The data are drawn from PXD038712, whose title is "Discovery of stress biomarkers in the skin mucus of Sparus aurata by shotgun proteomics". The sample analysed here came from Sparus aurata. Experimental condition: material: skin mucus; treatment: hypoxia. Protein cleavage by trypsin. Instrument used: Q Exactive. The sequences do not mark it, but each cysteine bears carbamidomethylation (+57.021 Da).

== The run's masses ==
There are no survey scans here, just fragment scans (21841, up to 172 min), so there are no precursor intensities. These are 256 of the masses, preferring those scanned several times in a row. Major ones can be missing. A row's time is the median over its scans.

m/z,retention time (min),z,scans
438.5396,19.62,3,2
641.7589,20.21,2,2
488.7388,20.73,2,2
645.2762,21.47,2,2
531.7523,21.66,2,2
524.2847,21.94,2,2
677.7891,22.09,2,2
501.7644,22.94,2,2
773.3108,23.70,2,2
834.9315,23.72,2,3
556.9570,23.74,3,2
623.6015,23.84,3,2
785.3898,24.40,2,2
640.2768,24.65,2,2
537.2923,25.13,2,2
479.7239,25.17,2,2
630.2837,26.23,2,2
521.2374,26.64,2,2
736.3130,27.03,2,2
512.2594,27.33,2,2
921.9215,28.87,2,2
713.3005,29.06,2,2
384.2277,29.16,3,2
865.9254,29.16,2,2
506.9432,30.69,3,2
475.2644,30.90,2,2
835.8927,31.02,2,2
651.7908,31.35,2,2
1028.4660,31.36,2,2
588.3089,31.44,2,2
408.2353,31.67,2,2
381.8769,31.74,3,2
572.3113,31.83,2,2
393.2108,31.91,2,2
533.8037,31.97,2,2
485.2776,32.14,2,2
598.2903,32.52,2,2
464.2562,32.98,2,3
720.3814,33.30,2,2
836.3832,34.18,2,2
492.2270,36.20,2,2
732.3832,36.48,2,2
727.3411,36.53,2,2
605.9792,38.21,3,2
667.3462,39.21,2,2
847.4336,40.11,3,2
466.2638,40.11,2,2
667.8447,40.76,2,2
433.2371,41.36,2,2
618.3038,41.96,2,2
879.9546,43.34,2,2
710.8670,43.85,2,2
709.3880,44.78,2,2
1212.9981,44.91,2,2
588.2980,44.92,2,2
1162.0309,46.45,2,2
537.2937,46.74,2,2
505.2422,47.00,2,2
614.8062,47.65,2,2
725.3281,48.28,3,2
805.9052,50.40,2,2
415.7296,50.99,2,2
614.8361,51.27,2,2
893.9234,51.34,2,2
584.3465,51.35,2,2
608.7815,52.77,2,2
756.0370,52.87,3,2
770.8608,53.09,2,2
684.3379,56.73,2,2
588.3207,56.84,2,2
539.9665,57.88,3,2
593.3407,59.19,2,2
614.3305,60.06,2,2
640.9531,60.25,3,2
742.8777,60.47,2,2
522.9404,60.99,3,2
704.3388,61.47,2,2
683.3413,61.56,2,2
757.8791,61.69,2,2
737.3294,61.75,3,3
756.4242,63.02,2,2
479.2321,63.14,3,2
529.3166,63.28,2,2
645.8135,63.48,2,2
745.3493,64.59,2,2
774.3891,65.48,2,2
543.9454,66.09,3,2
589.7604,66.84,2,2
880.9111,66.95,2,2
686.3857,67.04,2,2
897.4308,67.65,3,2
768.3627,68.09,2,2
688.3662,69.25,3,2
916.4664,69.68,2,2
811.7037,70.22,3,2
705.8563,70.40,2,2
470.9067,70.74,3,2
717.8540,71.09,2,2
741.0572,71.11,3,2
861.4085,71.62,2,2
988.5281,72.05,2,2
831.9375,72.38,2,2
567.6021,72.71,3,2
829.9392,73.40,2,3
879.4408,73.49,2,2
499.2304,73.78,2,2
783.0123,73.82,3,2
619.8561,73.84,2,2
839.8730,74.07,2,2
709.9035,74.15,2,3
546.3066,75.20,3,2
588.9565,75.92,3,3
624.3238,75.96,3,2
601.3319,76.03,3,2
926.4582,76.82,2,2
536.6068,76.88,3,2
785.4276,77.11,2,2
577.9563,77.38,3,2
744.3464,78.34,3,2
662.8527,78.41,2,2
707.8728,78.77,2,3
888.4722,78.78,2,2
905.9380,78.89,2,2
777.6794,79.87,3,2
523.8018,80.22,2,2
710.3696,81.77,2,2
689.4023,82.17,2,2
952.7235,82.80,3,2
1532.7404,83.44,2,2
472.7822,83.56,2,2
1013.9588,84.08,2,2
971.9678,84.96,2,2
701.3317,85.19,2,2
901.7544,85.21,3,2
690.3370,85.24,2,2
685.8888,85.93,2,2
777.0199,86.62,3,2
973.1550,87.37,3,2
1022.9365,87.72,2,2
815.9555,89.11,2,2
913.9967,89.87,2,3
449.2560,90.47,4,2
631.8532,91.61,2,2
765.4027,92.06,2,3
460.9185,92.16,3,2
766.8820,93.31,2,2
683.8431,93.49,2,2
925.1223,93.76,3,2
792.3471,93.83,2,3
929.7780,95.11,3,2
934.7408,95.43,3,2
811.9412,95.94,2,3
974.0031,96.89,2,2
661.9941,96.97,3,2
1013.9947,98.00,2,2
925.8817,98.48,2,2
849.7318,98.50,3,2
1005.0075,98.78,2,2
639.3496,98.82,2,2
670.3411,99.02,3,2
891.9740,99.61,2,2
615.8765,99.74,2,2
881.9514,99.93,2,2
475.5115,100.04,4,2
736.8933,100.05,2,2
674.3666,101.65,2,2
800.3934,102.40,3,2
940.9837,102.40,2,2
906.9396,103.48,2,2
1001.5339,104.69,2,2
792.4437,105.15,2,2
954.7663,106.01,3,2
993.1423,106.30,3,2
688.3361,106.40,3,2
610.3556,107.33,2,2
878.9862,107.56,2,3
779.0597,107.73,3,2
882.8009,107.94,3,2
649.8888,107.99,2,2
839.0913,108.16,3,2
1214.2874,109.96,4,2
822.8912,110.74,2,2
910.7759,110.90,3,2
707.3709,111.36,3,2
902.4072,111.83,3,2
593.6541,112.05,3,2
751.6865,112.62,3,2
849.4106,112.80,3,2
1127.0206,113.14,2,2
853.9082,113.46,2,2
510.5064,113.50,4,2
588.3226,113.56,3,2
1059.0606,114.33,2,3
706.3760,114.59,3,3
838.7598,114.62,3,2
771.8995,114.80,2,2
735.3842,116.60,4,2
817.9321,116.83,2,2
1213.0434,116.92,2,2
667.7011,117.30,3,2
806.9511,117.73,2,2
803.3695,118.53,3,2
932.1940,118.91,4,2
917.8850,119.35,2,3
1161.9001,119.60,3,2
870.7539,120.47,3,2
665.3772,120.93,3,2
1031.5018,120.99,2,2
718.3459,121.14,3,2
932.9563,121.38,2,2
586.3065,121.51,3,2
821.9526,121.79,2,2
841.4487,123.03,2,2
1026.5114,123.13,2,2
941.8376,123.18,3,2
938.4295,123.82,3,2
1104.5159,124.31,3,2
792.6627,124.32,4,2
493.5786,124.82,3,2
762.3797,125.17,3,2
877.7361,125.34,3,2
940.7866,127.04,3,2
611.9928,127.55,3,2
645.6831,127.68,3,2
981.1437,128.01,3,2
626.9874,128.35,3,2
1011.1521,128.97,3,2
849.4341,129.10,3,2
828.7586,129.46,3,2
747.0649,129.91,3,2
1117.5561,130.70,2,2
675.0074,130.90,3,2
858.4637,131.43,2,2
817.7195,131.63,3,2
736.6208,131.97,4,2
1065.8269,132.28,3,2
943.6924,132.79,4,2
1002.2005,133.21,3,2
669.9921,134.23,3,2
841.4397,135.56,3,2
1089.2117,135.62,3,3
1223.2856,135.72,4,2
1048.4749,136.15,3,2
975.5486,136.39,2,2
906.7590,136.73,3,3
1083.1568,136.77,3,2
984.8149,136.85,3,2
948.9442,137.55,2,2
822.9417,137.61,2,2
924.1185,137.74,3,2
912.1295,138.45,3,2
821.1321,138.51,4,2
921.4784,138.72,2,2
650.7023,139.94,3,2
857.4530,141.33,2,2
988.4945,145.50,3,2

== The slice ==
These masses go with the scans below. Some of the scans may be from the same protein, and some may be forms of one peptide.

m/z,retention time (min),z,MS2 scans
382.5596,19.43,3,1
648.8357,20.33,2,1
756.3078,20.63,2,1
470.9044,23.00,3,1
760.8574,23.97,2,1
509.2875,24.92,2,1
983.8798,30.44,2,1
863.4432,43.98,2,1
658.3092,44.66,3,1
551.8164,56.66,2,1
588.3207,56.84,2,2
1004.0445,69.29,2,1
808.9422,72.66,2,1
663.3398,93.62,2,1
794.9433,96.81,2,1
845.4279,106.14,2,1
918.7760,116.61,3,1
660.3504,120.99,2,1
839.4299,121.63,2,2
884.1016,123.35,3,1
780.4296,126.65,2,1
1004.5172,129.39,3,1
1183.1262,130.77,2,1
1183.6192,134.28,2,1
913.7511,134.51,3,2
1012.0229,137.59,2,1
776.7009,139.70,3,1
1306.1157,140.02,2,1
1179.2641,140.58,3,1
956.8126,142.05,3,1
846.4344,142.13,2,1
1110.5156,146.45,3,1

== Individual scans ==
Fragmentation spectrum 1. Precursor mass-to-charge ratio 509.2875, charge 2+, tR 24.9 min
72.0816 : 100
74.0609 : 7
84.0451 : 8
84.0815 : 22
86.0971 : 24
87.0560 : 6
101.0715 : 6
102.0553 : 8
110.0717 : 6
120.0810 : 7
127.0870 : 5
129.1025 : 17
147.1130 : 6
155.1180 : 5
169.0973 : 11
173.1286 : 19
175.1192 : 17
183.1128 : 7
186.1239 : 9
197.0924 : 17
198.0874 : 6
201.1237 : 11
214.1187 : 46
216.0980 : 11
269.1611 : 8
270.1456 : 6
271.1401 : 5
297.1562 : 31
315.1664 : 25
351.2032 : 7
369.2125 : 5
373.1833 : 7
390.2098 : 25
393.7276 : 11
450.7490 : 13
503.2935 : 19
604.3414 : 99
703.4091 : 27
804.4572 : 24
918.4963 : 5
Fragment annotation:
Imm-V: 72.0816
y5: 604.3414
b2: 214.1187
b3-H2O: 297.1562
y6: 703.4091
b3: 315.1664
y3: 390.2098
y7: 804.4572
Imm-L/I: 86.0971
int TV-CO: 173.1286
y4: 503.2935
y1: 175.1192
b2-NH3: 197.0924
y8-H2O 2+: 450.7490
y7-H2O 2+: 393.7276
int NT: 216.0980
int TV: 201.1237
a2: 186.1239
int TV-H2O: 183.1128
Imm-T: 74.0609
y3-NH3: 373.1833
Imm-N: 87.0560
int NT-H2O: 198.0874
y8: 918.4963
Candidate: VNTVTITNR [secure]
From: F5/8 type C domain-containing protein (A0A671TNG7)

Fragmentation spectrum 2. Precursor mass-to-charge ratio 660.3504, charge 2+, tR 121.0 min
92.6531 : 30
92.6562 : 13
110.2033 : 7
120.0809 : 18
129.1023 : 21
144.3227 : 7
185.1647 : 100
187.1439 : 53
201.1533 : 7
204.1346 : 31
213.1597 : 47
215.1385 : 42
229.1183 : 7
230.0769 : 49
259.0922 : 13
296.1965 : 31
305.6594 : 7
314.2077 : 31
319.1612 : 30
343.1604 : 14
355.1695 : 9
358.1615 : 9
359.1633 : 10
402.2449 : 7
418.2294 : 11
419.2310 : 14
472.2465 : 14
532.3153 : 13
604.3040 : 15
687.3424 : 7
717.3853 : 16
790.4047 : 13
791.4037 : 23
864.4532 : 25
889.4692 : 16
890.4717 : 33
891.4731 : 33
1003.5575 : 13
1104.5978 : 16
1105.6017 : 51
Fragment annotation:
b2: 230.0769
y7: 864.4532
Imm-F: 120.0809
y6: 717.3853
y5: 604.3040
b3: 343.1604
y3: 402.2449
Candidate: DNLLFLSDNLR [secure]
From: GDP-L-fucose synthase (GFUS, A0A671UV42)

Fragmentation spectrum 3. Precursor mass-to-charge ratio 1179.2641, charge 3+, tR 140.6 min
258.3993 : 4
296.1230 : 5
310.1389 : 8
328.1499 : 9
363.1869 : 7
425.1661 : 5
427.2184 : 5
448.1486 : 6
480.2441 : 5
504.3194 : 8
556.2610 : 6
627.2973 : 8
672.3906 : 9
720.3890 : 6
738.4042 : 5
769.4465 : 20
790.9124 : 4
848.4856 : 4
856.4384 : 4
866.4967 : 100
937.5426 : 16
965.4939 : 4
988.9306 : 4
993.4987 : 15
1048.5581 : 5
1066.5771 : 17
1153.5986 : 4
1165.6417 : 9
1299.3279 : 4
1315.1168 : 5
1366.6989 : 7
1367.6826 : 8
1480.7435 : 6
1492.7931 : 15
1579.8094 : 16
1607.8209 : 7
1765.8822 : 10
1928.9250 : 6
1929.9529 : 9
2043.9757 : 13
Fragment annotation:
y8: 866.4967
y7: 769.4465
y10: 1066.5771
y9: 937.5426
b14: 1579.8094
y14: 1492.7931
b9: 993.4987
b17: 2043.9757
b15: 1765.8822
y11: 1165.6417
int PTE: 328.1499
y6: 672.3906
int PTE-H2O: 310.1389
int PTEVEA: 627.2973
int PPPVI: 504.3194
y3: 363.1869
b12: 1366.6989
y15: 1607.8209
int PTEVE: 556.2610
b13: 1480.7435
int PTEV: 427.2184
y10-H2O: 1048.5581
b8: 856.4384
y8-H2O: 848.4856
Candidate: ISVDEALQHPYINVWYDPTEVEAPPPVITDK [secure]
From: Stress-activated protein kinase JNK (MAPK8, A0A671YDI0)

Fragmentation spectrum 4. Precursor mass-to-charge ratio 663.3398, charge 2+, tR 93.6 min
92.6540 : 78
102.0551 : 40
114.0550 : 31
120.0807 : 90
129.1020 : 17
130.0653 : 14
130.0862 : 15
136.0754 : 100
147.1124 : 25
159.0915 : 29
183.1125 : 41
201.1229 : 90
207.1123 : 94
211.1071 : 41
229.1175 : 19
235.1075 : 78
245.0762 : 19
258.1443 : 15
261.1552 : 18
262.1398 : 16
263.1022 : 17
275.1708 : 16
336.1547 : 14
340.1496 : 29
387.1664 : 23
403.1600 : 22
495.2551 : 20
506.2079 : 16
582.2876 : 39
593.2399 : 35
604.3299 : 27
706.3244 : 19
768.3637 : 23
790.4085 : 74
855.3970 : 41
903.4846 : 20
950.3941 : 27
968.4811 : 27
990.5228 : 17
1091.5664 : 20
Fragment annotation:
Imm-Y: 136.0754
a2: 207.1123
b2: 235.1075
y6: 790.4085
Imm-W: 159.0915
y5: 604.3299
y1: 147.1124
int WTD: 403.1600
y9: 1091.5664
y7: 903.4846
y8: 990.5228
y1-H2O: 129.1020
y2: 275.1708
y1-NH3: 130.0862
y2-NH3: 258.1443
b3: 336.1547
Candidate: AYTSIWTDLQK [secure]
From: Adenylyl cyclase-associated protein (CAP1, A0A671U7N5)
Probable second peptide in the scan: EVELSWSSFNK (2+, m/z 663.32): b2 229.1175, y2 261.1552, y4 495.2551, y5 582.2876, y6 768.3637, y7 855.3970, y8 968.4811

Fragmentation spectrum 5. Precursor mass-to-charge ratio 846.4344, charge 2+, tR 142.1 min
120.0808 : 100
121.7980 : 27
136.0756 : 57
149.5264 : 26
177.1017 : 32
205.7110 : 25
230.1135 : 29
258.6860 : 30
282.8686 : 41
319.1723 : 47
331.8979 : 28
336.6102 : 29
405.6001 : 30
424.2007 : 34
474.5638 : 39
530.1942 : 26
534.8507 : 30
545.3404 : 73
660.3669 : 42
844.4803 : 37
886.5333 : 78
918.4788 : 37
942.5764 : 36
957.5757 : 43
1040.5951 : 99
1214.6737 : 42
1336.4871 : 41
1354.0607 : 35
Fragment annotation:
Imm-F: 120.0808
y8: 886.5333
y5: 545.3404
y3: 319.1723
y9: 957.5757
y6: 660.3669
y11: 1214.6737
a2: 177.1017
Candidate: GFGTDEQAIIDLLGSR [probable]
From: Annexin (ANXA11, A0A671XPV3)

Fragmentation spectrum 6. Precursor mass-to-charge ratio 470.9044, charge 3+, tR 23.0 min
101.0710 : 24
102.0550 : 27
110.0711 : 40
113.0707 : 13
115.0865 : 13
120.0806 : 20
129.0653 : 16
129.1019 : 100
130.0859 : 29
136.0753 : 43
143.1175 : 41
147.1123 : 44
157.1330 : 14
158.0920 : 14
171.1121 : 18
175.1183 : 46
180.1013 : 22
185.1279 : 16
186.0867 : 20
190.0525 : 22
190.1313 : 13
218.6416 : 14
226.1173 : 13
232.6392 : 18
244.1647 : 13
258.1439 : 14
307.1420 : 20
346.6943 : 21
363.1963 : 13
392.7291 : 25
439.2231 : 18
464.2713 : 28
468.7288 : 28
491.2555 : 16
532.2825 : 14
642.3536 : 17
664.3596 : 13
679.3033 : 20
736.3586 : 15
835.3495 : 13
Fragment annotation:
y1-H2O: 129.1019
y1: 147.1123
Imm-H: 110.0711
y1-NH3: 130.0859
b8 2+: 468.7288
b4: 464.2713
Imm-E: 102.0550
Imm-Q: 101.0710
b6 2+: 346.6943
b4 2+: 232.6392
y2-NH3: 258.1439
Candidate: RLHGLDEDAEQK [probable]
From: DNA replication licensing factor MCM4 (MCM4, A0A671UPS9)

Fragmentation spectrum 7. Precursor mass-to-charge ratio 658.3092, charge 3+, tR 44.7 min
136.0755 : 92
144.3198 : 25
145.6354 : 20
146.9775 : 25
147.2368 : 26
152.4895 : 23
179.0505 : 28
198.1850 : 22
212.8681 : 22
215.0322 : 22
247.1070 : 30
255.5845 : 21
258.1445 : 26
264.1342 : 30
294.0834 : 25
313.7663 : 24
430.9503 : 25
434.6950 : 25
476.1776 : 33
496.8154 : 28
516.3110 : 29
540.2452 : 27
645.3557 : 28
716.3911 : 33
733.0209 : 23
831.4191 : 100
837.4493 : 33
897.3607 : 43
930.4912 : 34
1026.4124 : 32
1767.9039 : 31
Fragment annotation:
y7: 831.4191
Imm-Y: 136.0755
b7-NH3: 897.3607
y8: 930.4912
y6: 716.3911
b4-H2O: 476.1776
b8-NH3: 1026.4124
a2: 264.1342
y4: 516.3110
y5: 645.3557
y2-NH3: 258.1445
Candidate: QYSDKYEEVDAEQLQK [probable]
From: Zgc:136872 (LOC115565930, A0A671WMB8)

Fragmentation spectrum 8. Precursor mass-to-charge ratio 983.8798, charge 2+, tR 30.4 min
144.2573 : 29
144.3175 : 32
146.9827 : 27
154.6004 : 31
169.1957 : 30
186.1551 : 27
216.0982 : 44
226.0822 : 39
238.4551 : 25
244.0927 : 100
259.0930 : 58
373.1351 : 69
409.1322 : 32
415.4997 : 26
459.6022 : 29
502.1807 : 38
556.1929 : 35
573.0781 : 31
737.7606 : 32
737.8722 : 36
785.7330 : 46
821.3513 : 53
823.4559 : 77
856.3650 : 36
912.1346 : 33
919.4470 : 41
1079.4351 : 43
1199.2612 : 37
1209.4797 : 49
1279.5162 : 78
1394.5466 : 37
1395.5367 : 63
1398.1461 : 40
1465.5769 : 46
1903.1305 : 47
Fragment annotation:
b2: 244.0927
y11: 1279.5162
b3: 373.1351
y7: 821.3513
y13: 1465.5769
a2: 216.0982
y9: 1079.4351
b2-H2O: 226.0822
b4: 502.1807
y12: 1394.5466
b5-NH3: 556.1929
Candidate: NEEEADAEEEEESDDVK [probable]
From: peptidylprolyl isomerase (FKBP15, A0A671YV90)

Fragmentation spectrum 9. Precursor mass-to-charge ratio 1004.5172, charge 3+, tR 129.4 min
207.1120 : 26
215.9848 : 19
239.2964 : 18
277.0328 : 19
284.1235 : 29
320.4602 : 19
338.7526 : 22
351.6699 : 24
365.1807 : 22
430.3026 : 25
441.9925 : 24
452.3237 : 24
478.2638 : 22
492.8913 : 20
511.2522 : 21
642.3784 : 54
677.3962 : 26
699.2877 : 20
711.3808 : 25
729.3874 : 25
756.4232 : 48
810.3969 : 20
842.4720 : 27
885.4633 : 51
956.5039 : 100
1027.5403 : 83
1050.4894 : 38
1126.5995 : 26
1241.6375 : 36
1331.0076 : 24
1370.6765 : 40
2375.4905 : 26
Fragment annotation:
y9: 956.5039
y10: 1027.5403
y6: 642.3784
y8: 885.4633
y7: 756.4232
y13: 1370.6765
y12: 1241.6375
int PDA: 284.1235
b8: 842.4720
y11: 1126.5995
a2: 207.1120
b7: 729.3874
b7-H2O: 711.3808
y4: 430.3026
Candidate: SFQGPVLIGSSQGGVNIEDVAAENPDAIVK [probable]
From: Succinate--CoA ligase [ADP-forming] subunit beta, mitochondrial (SUCLA2, A0A671TS27)

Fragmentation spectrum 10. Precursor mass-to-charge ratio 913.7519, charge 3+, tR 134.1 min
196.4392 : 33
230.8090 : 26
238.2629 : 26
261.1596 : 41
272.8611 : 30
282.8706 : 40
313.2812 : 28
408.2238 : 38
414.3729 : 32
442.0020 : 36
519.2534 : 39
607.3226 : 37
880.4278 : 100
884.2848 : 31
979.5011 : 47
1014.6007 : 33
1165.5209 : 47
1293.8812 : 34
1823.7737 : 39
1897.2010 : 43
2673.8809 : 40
Fragment annotation:
y7: 880.4278
y8: 979.5011
b2: 261.1596
y4-NH3: 519.2534
y3: 408.2238
y5: 607.3226
Candidate: IFDKPDFADDYSNTMVSWAQFNK [uncertain]
From: Signal transducer and activator of transcription (stat6, A0A671XTV0), if the peptide is right

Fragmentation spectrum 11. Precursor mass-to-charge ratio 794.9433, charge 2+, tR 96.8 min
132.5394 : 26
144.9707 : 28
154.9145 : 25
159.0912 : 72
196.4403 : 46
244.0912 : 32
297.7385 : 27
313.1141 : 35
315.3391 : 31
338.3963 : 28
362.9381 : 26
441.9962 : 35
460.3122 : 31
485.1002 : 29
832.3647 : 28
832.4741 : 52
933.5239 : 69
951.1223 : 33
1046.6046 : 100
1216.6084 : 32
Fragment annotation:
y10: 1046.6046
y9: 933.5239
y8: 832.4741
b12: 1216.6084
y4: 460.3122
Candidate: VDQSILTGESVSIIK [probable]
From: Calcium-transporting ATPase (ATP2A3, A0A671TVP8)

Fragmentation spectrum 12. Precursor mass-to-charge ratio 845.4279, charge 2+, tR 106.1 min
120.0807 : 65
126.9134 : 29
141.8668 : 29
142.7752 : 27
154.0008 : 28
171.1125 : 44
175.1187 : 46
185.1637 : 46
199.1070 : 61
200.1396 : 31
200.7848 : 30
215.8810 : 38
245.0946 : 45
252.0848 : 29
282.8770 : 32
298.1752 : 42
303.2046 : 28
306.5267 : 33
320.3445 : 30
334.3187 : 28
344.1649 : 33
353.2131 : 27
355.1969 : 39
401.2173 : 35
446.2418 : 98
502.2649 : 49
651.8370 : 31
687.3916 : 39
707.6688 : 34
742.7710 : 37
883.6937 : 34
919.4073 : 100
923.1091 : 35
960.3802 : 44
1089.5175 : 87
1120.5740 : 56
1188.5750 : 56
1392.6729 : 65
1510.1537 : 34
Fragment annotation:
y9: 919.4073
y4: 446.2418
y11: 1089.5175
y14: 1392.6729
Imm-F: 120.0807
b2: 199.1070
y12: 1188.5750
b5: 502.2649
a2: 171.1125
b3: 298.1752
b4: 355.1969
int PVGF: 401.2173
y2-H2O: 200.1396
Candidate: TPVGFVGLGNMGNPMAK [probable]
From: 3-hydroxyisobutyrate dehydrogenase (HIBADH, A0A671UV77)

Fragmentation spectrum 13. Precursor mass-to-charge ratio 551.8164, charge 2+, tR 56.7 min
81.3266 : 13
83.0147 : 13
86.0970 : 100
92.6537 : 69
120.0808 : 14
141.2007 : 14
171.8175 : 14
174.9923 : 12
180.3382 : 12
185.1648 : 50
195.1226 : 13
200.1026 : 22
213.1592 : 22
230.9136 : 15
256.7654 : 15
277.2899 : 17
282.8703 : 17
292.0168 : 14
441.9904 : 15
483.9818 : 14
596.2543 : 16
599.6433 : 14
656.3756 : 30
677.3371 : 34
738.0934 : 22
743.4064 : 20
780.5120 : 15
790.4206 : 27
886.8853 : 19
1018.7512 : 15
Fragment annotation:
Imm-L/I: 86.0970
a2: 185.1648
y7: 656.3756
b2: 213.1592
y8: 743.4064
Imm-F: 120.0808
Candidate: IVFSPGQGGLK [favoured]
From: Chromosome 4 open reading frame 33 (C4orf33, A0A671YRS5), if the peptide is right

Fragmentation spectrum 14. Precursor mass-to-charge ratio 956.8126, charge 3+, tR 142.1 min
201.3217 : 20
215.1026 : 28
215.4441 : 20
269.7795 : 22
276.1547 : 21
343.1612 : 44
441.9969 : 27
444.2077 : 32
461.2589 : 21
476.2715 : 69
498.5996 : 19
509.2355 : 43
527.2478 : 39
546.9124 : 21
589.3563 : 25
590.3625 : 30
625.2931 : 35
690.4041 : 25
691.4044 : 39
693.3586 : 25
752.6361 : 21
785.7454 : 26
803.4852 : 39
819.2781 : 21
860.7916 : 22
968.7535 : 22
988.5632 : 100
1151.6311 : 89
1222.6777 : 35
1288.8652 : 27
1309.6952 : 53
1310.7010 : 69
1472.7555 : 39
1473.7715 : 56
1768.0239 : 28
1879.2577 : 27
Fragment annotation:
y9: 988.5632
y10: 1151.6311
y12 iso1: 1310.7010
y4: 476.2715
y13 iso1: 1473.7715
y12: 1309.6952
b3: 343.1612
b5-H2O: 527.2478
y7: 803.4852
y13: 1472.7555
int PIENNG: 625.2931
y11: 1222.6777
b4: 444.2077
b2: 215.1026
y5: 589.3563
y6: 690.4041
y2: 276.1547
Candidate: DVQTTNPIENNGLYSAYGQLTLSLEK [secure]
From: Ig-like domain-containing protein (A0A671USN8)

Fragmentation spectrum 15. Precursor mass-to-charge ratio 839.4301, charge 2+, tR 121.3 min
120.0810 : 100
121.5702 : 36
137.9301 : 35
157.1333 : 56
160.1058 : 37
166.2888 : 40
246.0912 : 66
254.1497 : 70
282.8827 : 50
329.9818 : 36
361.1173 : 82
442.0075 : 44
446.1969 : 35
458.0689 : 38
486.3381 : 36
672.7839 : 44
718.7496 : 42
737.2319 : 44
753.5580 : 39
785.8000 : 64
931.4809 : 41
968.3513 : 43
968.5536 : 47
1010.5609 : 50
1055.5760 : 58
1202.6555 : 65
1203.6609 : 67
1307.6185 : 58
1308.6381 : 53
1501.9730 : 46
Fragment annotation:
Imm-F: 120.0810
b3: 361.1173
y11 iso1: 1203.6609
b2: 246.0912
y11: 1202.6555
y10: 1055.5760
y9: 968.5536
Candidate: NMDIFSEPVAVANLR picked at isotope +2 [probable]
From: a variant or close relative of Si:dkey-85k7.12 (A0A671UPQ6)

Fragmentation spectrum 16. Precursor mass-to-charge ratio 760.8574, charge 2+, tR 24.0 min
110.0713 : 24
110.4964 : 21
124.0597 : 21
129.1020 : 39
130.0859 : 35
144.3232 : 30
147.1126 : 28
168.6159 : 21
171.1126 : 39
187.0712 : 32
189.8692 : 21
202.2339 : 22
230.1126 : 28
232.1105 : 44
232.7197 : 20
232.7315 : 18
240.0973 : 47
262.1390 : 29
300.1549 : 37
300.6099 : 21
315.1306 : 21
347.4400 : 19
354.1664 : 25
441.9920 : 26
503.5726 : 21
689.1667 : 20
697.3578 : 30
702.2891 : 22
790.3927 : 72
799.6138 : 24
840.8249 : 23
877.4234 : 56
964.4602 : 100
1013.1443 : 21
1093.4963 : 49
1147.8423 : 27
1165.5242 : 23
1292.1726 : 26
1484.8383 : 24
Fragment annotation:
y10: 964.4602
y8: 790.3927
y9: 877.4234
y11: 1093.4963
b2: 171.1126
y1-H2O: 129.1020
b3: 300.1549
y1-NH3: 130.0859
y1: 147.1126
int GEQ: 315.1306
Candidate: LGEQESSGDTAAEVK [secure]
From: peptidylprolyl isomerase (FKBP15, A0A671YV90)

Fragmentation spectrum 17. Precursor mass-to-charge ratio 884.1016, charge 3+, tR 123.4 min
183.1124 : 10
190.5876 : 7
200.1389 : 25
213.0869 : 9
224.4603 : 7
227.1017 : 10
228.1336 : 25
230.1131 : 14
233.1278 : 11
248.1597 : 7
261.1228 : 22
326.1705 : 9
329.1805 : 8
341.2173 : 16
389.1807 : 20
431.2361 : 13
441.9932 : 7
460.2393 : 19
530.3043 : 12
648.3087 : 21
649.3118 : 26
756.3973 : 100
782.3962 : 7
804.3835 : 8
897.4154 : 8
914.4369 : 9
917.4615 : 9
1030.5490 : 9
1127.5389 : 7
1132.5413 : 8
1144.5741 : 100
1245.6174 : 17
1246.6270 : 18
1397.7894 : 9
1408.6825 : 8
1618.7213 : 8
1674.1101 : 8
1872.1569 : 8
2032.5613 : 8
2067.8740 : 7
Fragment annotation:
y10: 1144.5741
y7: 756.3973
b2: 228.1336
a2: 200.1389
int PY: 261.1228
int PYQ: 389.1807
y11 iso1: 1246.6270
y11: 1245.6174
b3: 341.2173
int TQ: 230.1131
y4: 431.2361
y5: 530.3043
int PY-CO: 233.1278
int PE: 227.1017
int PEV: 326.1705
b8: 914.4369
y12: 1408.6825
int VTQ: 329.1805
b8-NH3: 897.4154
y10-NH3: 1127.5389
Candidate: NLLENSGWVTQYTPYQPEVAQGR [probable]
From: Glycine cleavage system P protein (GLDC, A0A671UM37)

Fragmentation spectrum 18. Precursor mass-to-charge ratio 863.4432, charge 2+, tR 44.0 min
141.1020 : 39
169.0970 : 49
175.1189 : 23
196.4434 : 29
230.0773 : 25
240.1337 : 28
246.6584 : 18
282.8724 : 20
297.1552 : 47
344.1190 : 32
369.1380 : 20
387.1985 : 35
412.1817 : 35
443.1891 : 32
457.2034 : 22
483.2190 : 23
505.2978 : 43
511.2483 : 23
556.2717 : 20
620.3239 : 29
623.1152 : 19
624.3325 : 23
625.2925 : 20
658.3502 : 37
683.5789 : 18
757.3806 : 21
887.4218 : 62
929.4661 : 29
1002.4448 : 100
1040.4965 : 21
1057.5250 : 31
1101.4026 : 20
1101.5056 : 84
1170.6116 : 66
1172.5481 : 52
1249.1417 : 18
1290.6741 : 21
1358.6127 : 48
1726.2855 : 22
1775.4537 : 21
Fragment annotation:
y11: 1170.6116
y5: 505.2978
int NDNV: 443.1891
int NDN: 344.1190
y10: 1057.5250
y9: 929.4661
y6: 620.3239
b4: 457.2034
y7: 757.3806
y10-NH3: 1040.4965
b5: 556.2717
Candidate: INDNVLQTAHDTGVTK [probable]
From: GDP-L-fucose synthase (GFUS, A0A671UV42)

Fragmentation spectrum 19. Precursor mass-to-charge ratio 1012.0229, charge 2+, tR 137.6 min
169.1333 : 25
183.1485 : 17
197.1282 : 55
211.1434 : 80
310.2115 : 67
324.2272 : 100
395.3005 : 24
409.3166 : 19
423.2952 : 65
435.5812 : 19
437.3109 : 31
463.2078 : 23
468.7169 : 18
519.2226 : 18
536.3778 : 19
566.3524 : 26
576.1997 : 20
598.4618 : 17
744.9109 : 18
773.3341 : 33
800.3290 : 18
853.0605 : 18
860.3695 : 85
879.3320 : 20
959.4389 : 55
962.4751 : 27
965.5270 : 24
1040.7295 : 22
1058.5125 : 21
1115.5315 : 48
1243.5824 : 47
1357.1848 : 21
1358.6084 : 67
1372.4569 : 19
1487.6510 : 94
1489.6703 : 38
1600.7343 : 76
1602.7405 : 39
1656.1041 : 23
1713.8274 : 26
Fragment annotation:
int PLL: 324.2272
y12: 1487.6510
y6: 860.3695
int PL: 211.1434
y13: 1600.7343
y11: 1358.6084
b3: 310.2115
b4: 423.2952
y7: 959.4389
b2: 197.1282
y9: 1115.5315
y10: 1243.5824
y5: 773.3341
int PLLL: 437.3109
y16 2+: 962.4751
y14: 1713.8274
int PLLLE: 566.3524
a2: 169.1333
b9: 965.5270
a4: 395.3005
y3: 463.2078
y8: 1058.5125
b5: 536.3778
int PL-CO: 183.1485
Candidate: VPLLLEDQGVVSYFCQR [secure]
From: CTP synthase (CTPS1, A0A671WKC8)

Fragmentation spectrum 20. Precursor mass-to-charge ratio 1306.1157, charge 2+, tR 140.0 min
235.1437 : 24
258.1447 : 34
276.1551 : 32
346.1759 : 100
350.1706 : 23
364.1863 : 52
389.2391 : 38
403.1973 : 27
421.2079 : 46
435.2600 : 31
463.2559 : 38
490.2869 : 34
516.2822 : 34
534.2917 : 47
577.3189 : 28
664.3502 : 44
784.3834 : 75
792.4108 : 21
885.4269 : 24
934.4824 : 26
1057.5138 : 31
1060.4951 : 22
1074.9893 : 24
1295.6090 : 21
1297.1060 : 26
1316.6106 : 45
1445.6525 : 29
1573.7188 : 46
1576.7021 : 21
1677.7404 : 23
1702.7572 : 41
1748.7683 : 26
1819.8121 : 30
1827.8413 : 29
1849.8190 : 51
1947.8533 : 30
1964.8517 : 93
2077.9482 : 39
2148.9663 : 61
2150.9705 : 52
Fragment annotation: no assignments
Candidate: not identified

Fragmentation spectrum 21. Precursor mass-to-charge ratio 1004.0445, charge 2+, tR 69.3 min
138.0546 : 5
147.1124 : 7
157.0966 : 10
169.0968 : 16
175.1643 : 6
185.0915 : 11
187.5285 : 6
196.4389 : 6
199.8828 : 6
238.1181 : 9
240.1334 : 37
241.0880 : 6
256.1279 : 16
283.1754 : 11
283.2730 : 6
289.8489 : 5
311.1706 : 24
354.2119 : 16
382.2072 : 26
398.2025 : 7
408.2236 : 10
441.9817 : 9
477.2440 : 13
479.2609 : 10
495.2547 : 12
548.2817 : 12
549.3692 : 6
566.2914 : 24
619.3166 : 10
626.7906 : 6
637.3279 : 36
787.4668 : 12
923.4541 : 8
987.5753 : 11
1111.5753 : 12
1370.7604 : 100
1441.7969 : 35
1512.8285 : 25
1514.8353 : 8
Fragment annotation:
y13: 1370.7604
int APA: 240.1334
b8: 637.3279
y14: 1441.7969
int PAAAA: 382.2072
y15: 1512.8285
int APAA: 311.1706
b7: 566.2914
int PA: 169.0968
b3: 256.1279
b6-H2O: 477.2440
b6: 495.2547
y7: 787.4668
b7-H2O: 548.2817
y9: 987.5753
b2: 185.0915
b8-H2O: 619.3166
int PAPAAA: 479.2609
a2: 157.0966
int PAPAA: 408.2236
b3-H2O: 238.1181
y1: 147.1124
Candidate: SPAPAAAAPSAQSLQQTAVLK [probable]
From: Host cell factor 1 (hcfc1a, A0A671W5X0)

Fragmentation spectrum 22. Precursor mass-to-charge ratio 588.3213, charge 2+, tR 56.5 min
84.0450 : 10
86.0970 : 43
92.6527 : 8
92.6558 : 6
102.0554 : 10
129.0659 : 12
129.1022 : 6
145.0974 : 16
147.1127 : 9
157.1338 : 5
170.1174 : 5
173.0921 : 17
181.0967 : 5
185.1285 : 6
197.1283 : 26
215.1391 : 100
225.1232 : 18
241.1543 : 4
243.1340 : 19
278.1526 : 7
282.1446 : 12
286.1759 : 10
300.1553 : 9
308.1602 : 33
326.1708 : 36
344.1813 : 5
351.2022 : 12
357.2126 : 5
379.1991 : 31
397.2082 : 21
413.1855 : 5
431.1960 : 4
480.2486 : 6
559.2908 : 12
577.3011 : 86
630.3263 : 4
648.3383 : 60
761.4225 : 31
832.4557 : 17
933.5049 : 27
Fragment annotation:
a2: 215.1391
y5: 577.3011
y6: 648.3383
Imm-L/I: 86.0970
b3-H2O: 326.1708
y7: 761.4225
y3: 379.1991
y9: 933.5049
b4-H2O: 397.2082
b2: 243.1340
b2-H2O: 225.1232
y8: 832.4557
int TA: 173.0921
int TA-CO: 145.0974
int PTT-H2O: 282.1446
y5-H2O: 559.2908
int ITA: 286.1759
a1: 102.0554
Imm-E-H2O: 84.0450
int PTT: 300.1553
y1: 147.1127
y2: 278.1526
int AL: 185.1285
y1-H2O: 129.1022
y4: 480.2486
b3: 344.1813
int AL-CO: 157.1338
int TALA: 357.2126
int PTTM: 431.1960
y6-H2O: 630.3263
Candidate: EITALAPTTMK [secure]
From: a variant or close relative of Actin, non-muscle 6.2 (LOC115581364, A0A671UDE5)

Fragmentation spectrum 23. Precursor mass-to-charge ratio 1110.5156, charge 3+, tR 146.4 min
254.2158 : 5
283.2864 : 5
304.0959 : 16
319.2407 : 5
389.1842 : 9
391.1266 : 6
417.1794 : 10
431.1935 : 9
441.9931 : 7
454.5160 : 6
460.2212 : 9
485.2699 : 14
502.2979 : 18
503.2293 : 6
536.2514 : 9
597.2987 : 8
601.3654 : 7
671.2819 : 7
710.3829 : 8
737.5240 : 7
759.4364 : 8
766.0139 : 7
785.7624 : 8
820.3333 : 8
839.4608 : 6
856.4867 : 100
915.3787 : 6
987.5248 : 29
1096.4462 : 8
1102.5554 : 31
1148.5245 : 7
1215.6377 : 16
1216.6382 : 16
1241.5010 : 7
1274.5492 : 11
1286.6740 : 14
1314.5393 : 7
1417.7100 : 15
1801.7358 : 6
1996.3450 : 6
Fragment annotation:
y8: 856.4867
y10: 1102.5554
y9: 987.5248
y4: 502.2979
y11 iso1: 1216.6382
y11: 1215.6377
b3: 304.0959
y13: 1417.7100
y12: 1286.6740
y4-NH3: 485.2699
b4: 417.1794
a4: 389.1842
int MALD: 431.1935
b10: 1096.4462
int PSAVQN: 597.2987
y7: 759.4364
y5: 601.3654
y8-NH3: 839.4608
Candidate: GMDIFSGQMEGSMGNLSGIMALDMPSAVQNLK [probable]
From: Plakophilin 3a (PKP3, A0A671U3G5)

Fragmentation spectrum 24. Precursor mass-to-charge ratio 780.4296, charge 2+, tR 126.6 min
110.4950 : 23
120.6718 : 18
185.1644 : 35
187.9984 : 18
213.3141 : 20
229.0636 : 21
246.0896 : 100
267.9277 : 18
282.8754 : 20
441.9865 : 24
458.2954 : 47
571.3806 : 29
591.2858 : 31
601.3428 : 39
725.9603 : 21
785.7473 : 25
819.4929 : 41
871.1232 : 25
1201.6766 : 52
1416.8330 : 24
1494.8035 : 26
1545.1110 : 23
Fragment annotation:
b2: 246.0896
y11: 1201.6766
y4: 458.2954
y7: 819.4929
y11 2+: 601.3428
y5: 571.3806
b2-NH3: 229.0636
Candidate: MNLPGEVTFLPLTK [probable]
From: Structural maintenance of chromosomes protein (SMC3, A0A671VZ42)

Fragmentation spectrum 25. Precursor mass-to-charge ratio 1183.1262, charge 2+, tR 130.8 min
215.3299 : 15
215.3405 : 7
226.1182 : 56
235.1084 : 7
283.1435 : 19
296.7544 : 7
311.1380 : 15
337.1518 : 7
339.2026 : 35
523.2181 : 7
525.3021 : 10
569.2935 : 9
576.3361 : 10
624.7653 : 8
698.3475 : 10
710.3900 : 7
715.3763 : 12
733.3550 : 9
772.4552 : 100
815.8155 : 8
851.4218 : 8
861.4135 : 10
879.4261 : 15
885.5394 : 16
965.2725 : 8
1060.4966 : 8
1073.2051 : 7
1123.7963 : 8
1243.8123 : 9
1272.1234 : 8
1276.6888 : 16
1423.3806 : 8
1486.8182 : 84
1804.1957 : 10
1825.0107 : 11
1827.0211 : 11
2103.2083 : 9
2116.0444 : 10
Fragment annotation:
y7: 772.4552
y14: 1486.8182
int PQ: 226.1182
int PQL: 339.2026
a2: 283.1435
y8: 885.5394
y12: 1276.6888
b2: 311.1380
b7: 879.4261
y17: 1825.0107
int PVSLQ: 525.3021
b7-H2O: 861.4135
y5: 576.3361
b4-H2O: 523.2181
Candidate: FYTEPQLPLNGGYIPVSLQTK [probable]
From: Signal transducer and activator of transcription (stat6, A0A671XTV0)

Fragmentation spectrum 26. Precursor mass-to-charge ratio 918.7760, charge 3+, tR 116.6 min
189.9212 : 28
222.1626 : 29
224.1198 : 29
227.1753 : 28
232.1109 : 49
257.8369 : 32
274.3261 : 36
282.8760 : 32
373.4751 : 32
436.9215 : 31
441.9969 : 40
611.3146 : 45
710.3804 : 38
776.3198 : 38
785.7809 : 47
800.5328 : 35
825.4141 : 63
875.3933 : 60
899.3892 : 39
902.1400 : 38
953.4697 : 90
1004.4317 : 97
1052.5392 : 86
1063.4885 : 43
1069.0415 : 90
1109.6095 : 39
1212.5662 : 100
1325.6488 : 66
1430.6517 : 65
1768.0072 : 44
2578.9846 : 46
Fragment annotation:
y10: 1212.5662
b8: 1004.4317
y8: 953.4697
y9: 1052.5392
y11: 1325.6488
y7: 825.4141
b7: 875.3933
y5: 611.3146
b18-H2O 2+: 1063.4885
b6: 776.3198
y6: 710.3804
Candidate: ISMFCHVEPTQVICVQDVSSVYR [probable]
From: CTP synthase (CTPS1, A0A671WKC8)

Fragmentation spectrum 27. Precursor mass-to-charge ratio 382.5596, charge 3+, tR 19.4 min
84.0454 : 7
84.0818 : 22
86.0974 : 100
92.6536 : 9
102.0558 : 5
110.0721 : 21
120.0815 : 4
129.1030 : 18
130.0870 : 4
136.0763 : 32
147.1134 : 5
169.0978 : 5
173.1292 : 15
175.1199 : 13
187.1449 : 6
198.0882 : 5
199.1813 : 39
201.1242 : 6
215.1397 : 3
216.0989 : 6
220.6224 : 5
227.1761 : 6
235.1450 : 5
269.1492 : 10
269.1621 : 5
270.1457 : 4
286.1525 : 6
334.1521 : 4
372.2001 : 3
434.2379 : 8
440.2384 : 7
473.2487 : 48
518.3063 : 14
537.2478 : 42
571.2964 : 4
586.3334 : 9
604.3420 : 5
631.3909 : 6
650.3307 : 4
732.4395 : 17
Relative to scan 1, this peptide measures about 128.10 Da heavier. Moved by the same mass: scan 1's y3 to 518.3063 (y4 here), y4 to 631.3909 (y5 here), y5 to 732.4395 (y6 here).
Fragment annotation:
Imm-L/I: 86.0974
Imm-K-NH3: 84.0818
y1-H2O: 129.1030
y6: 732.4395
y4: 518.3063
y5: 631.3909
y1: 147.1134
y1-NH3: 130.0870
int TNR: 372.2001
Candidate: VNTVTITNRK [probable]
From: F5/8 type C domain-containing protein (A0A671TNG7)

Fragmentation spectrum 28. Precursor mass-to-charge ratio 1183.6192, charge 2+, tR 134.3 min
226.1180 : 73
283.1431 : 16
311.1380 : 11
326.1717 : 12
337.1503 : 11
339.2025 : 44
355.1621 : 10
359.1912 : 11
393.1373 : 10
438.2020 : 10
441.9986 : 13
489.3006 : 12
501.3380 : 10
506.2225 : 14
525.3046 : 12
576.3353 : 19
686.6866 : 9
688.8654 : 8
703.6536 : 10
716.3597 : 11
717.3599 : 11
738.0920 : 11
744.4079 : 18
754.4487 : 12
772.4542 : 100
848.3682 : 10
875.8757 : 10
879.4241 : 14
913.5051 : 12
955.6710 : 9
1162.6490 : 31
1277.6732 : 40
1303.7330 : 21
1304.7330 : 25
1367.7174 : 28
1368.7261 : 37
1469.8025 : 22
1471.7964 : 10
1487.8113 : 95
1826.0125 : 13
Relative to scan 25, the neutral mass is about 0.99 Da heavier. Recurring here: that scan's b2, b7, y5 and y7. Moved by the same mass: that scan's y12 to 1277.6732, y14 to 1487.8113, y17 to 1826.0125.
Fragment annotation:
y7: 772.4542
y14: 1487.8113
int PQ: 226.1180
int PQL: 339.2025
y12: 1277.6732
y11: 1162.6490
y14-H2O: 1469.8025
y5: 576.3353
y14 2+: 744.4079
a2: 283.1431
b7: 879.4241
y17: 1826.0125
y4: 489.3006
int PVSLQ: 525.3046
y17 2+: 913.5051
y7-H2O: 754.4487
int PLN[Deamidated]: 326.1717
int EPQ-H2O: 337.1503
y3-NH3: 359.1912
b2: 311.1380
int EPQ: 355.1621
int N[Deamidated]GGY: 393.1373
Candidate: FYTEPQLPLN[Deamidated]GGYIPVSLQTK [probable]
From: Signal transducer and activator of transcription (stat6, A0A671XTV0)

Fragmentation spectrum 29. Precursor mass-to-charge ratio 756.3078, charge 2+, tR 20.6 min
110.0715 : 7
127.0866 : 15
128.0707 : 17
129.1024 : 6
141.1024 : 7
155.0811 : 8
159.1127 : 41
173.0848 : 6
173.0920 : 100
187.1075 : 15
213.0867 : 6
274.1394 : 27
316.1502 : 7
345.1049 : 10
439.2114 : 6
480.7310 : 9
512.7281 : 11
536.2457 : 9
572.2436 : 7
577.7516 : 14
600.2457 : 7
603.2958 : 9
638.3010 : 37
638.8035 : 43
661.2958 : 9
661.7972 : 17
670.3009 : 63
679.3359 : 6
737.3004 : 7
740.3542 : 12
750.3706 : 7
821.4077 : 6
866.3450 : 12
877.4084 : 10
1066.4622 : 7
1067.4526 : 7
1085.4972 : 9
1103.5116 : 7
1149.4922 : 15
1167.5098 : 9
Fragment annotation:
b2: 173.0920
y7: 866.3450
b2-H2O: 155.0811
y6: 737.3004
Candidate: TAASWEEETDGCR [probable]
From: CARD domain-containing protein (card9, A0A671U1J8)

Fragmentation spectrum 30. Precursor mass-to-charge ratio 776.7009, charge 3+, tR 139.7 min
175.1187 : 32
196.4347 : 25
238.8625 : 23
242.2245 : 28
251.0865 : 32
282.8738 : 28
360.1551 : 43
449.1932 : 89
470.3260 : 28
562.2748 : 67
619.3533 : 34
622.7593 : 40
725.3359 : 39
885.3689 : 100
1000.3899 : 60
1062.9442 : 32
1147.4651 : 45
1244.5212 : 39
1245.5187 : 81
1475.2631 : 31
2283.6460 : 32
Fragment annotation:
y6: 885.3689
y3: 449.1932
y4: 562.2748
y7: 1000.3899
y8: 1147.4651
int PFD: 360.1551
y9 2+: 622.7593
y9: 1244.5212
y5: 725.3359
y1: 175.1187
Candidate: FLQNALGGVPSPFDCYLCNR [probable]
From: Cystathionine gamma-lyase (CTH, A0A671Z3I2)

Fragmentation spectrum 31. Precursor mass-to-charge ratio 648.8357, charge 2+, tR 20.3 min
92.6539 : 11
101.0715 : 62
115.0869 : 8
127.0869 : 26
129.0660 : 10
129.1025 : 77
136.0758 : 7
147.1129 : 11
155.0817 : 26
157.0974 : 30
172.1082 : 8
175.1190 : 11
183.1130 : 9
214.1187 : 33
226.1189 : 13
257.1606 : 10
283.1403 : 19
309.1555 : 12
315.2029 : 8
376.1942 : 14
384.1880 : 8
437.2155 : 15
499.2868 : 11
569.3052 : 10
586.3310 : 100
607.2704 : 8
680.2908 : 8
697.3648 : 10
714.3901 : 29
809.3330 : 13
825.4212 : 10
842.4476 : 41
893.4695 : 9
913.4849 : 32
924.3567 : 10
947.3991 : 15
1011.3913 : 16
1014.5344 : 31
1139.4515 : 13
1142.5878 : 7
Fragment annotation:
y5: 586.3310
Imm-Q: 101.0715
y7: 842.4476
y8: 913.4849
y9: 1014.5344
y6: 714.3901
a2: 127.0869
b2: 155.0817
b3: 283.1403
b5-H2O: 437.2155
y3: 376.1942
int PQ: 226.1189
y1: 175.1190
y6-NH3: 697.3648
y5-NH3: 569.3052
y7-NH3: 825.4212
b4: 384.1880
y10: 1142.5878
Candidate: GPQTAQQPLSNR [secure]
From: Protein transport protein SEC23 (sec23a, A0A671YHF0)
Probable second peptide in the scan: GVGASDEEM[Oxidation]DAAK (2+, m/z 648.27): y1 147.1129, b2 157.0974, b3 214.1187, y6 680.2908, y7 809.3330, y8 924.3567, y9 1011.3913, y11 1139.4515

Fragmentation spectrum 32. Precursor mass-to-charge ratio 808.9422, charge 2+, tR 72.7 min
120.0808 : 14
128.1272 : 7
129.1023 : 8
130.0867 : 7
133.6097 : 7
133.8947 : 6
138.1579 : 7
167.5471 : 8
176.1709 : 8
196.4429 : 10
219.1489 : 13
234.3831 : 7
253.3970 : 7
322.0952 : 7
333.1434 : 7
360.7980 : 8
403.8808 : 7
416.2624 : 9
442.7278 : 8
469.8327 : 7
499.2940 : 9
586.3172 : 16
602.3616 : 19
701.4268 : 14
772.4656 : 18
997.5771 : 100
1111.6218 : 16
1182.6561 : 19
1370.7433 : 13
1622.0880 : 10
Fragment annotation:
y9: 997.5771
y11: 1182.6561
y5: 602.3616
y7: 772.4656
y10: 1111.6218
Imm-F: 120.0808
y6: 701.4268
y13: 1370.7433
a2: 219.1489
y3: 416.2624
y9 2+: 499.2940
Candidate: VFSTANPQAVSVLQR [secure]
From: mitogen-activated protein kinase (MAPK12, A0A671TJZ0)

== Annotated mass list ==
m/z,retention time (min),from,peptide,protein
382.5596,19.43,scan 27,VNTVTITNRK,F5/8 type C domain-containing protein (A0A671TNG7)
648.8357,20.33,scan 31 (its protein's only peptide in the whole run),GPQTAQQPLSNR,sec23a (rests on one peptide)
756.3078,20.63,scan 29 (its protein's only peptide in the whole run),TAASWEEETDGCR,card9 (rests on one peptide)
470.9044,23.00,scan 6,RLHGLDEDAEQK,MCM4
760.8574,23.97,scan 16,LGEQESSGDTAAEVK,FKBP15
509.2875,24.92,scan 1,VNTVTITNR,F5/8 type C domain-containing protein (A0A671TNG7)
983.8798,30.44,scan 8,NEEEADAEEEEESDDVK,FKBP15
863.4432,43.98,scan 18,INDNVLQTAHDTGVTK,GFUS
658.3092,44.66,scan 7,QYSDKYEEVDAEQLQK,Zgc:136872 (A0A671WMB8)
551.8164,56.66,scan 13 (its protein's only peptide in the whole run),IVFSPGQGGLK (uncertain),"C4orf33, if the peptide is right (rests on one peptide)"
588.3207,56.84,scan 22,EITALAPTTMK,"a variant or close relative of Actin, non-muscle 6.2 (A0A671UDE5)"
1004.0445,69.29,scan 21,SPAPAAAAPSAQSLQQTAVLK,hcfc1a
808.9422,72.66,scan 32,VFSTANPQAVSVLQR,MAPK12
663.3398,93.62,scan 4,AYTSIWTDLQK,CAP1
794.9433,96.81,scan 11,VDQSILTGESVSIIK,ATP2A3
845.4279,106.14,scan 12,TPVGFVGLGNMGNPMAK,HIBADH
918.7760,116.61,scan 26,ISMFCHVEPTQVICVQDVSSVYR,CTPS1
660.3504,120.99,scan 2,DNLLFLSDNLR,GFUS
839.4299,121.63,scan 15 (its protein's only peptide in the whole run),NMDIFSEPVAVANLR picked at isotope +2,a variant or close relative of Si:dkey-85k7.12 (A0A671UPQ6) (rests on one peptide)
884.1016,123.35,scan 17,NLLENSGWVTQYTPYQPEVAQGR,GLDC
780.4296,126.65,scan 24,MNLPGEVTFLPLTK,SMC3
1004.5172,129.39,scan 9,SFQGPVLIGSSQGGVNIEDVAAENPDAIVK,SUCLA2
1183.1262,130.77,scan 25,FYTEPQLPLNGGYIPVSLQTK,stat6
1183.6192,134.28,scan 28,FYTEPQLPLN[Deamidated]GGYIPVSLQTK,stat6
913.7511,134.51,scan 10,IFDKPDFADDYSNTMVSWAQFNK (uncertain),"stat6, if the peptide is right"
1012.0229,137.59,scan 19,VPLLLEDQGVVSYFCQR,CTPS1
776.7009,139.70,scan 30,FLQNALGGVPSPFDCYLCNR,CTH
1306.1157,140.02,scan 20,unassigned,-
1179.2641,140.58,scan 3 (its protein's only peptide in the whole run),ISVDEALQHPYINVWYDPTEVEAPPPVITDK,MAPK8 (rests on one peptide)
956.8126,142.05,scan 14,DVQTTNPIENNGLYSAYGQLTLSLEK,Ig-like domain-containing protein (A0A671USN8)
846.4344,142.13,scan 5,GFGTDEQAIIDLLGSR,ANXA11
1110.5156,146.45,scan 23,GMDIFSGQMEGSMGNLSGIMALDMPSAVQNLK,PKP3

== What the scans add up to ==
- Scans 1 and 27: 2 peptides of F5/8 type C domain-containing protein (A0A671TNG7). These scans cover residues 229-238 of its 323 residues.
- Scans 2 and 18: 2 peptides of GDP-L-fucose synthase (GFUS, A0A671UV42). These scans cover residues 157-183 of its 396 residues.
- Scans 8 and 16: 2 peptides of peptidylprolyl isomerase (FKBP15, A0A671YV90). These scans cover residues 994-1008 and 1062-1078 of its 1329 residues.
- Scans 19 and 26: 2 peptides of CTP synthase (CTPS1, A0A671WKC8). These scans cover residues 242-281 of its 601 residues.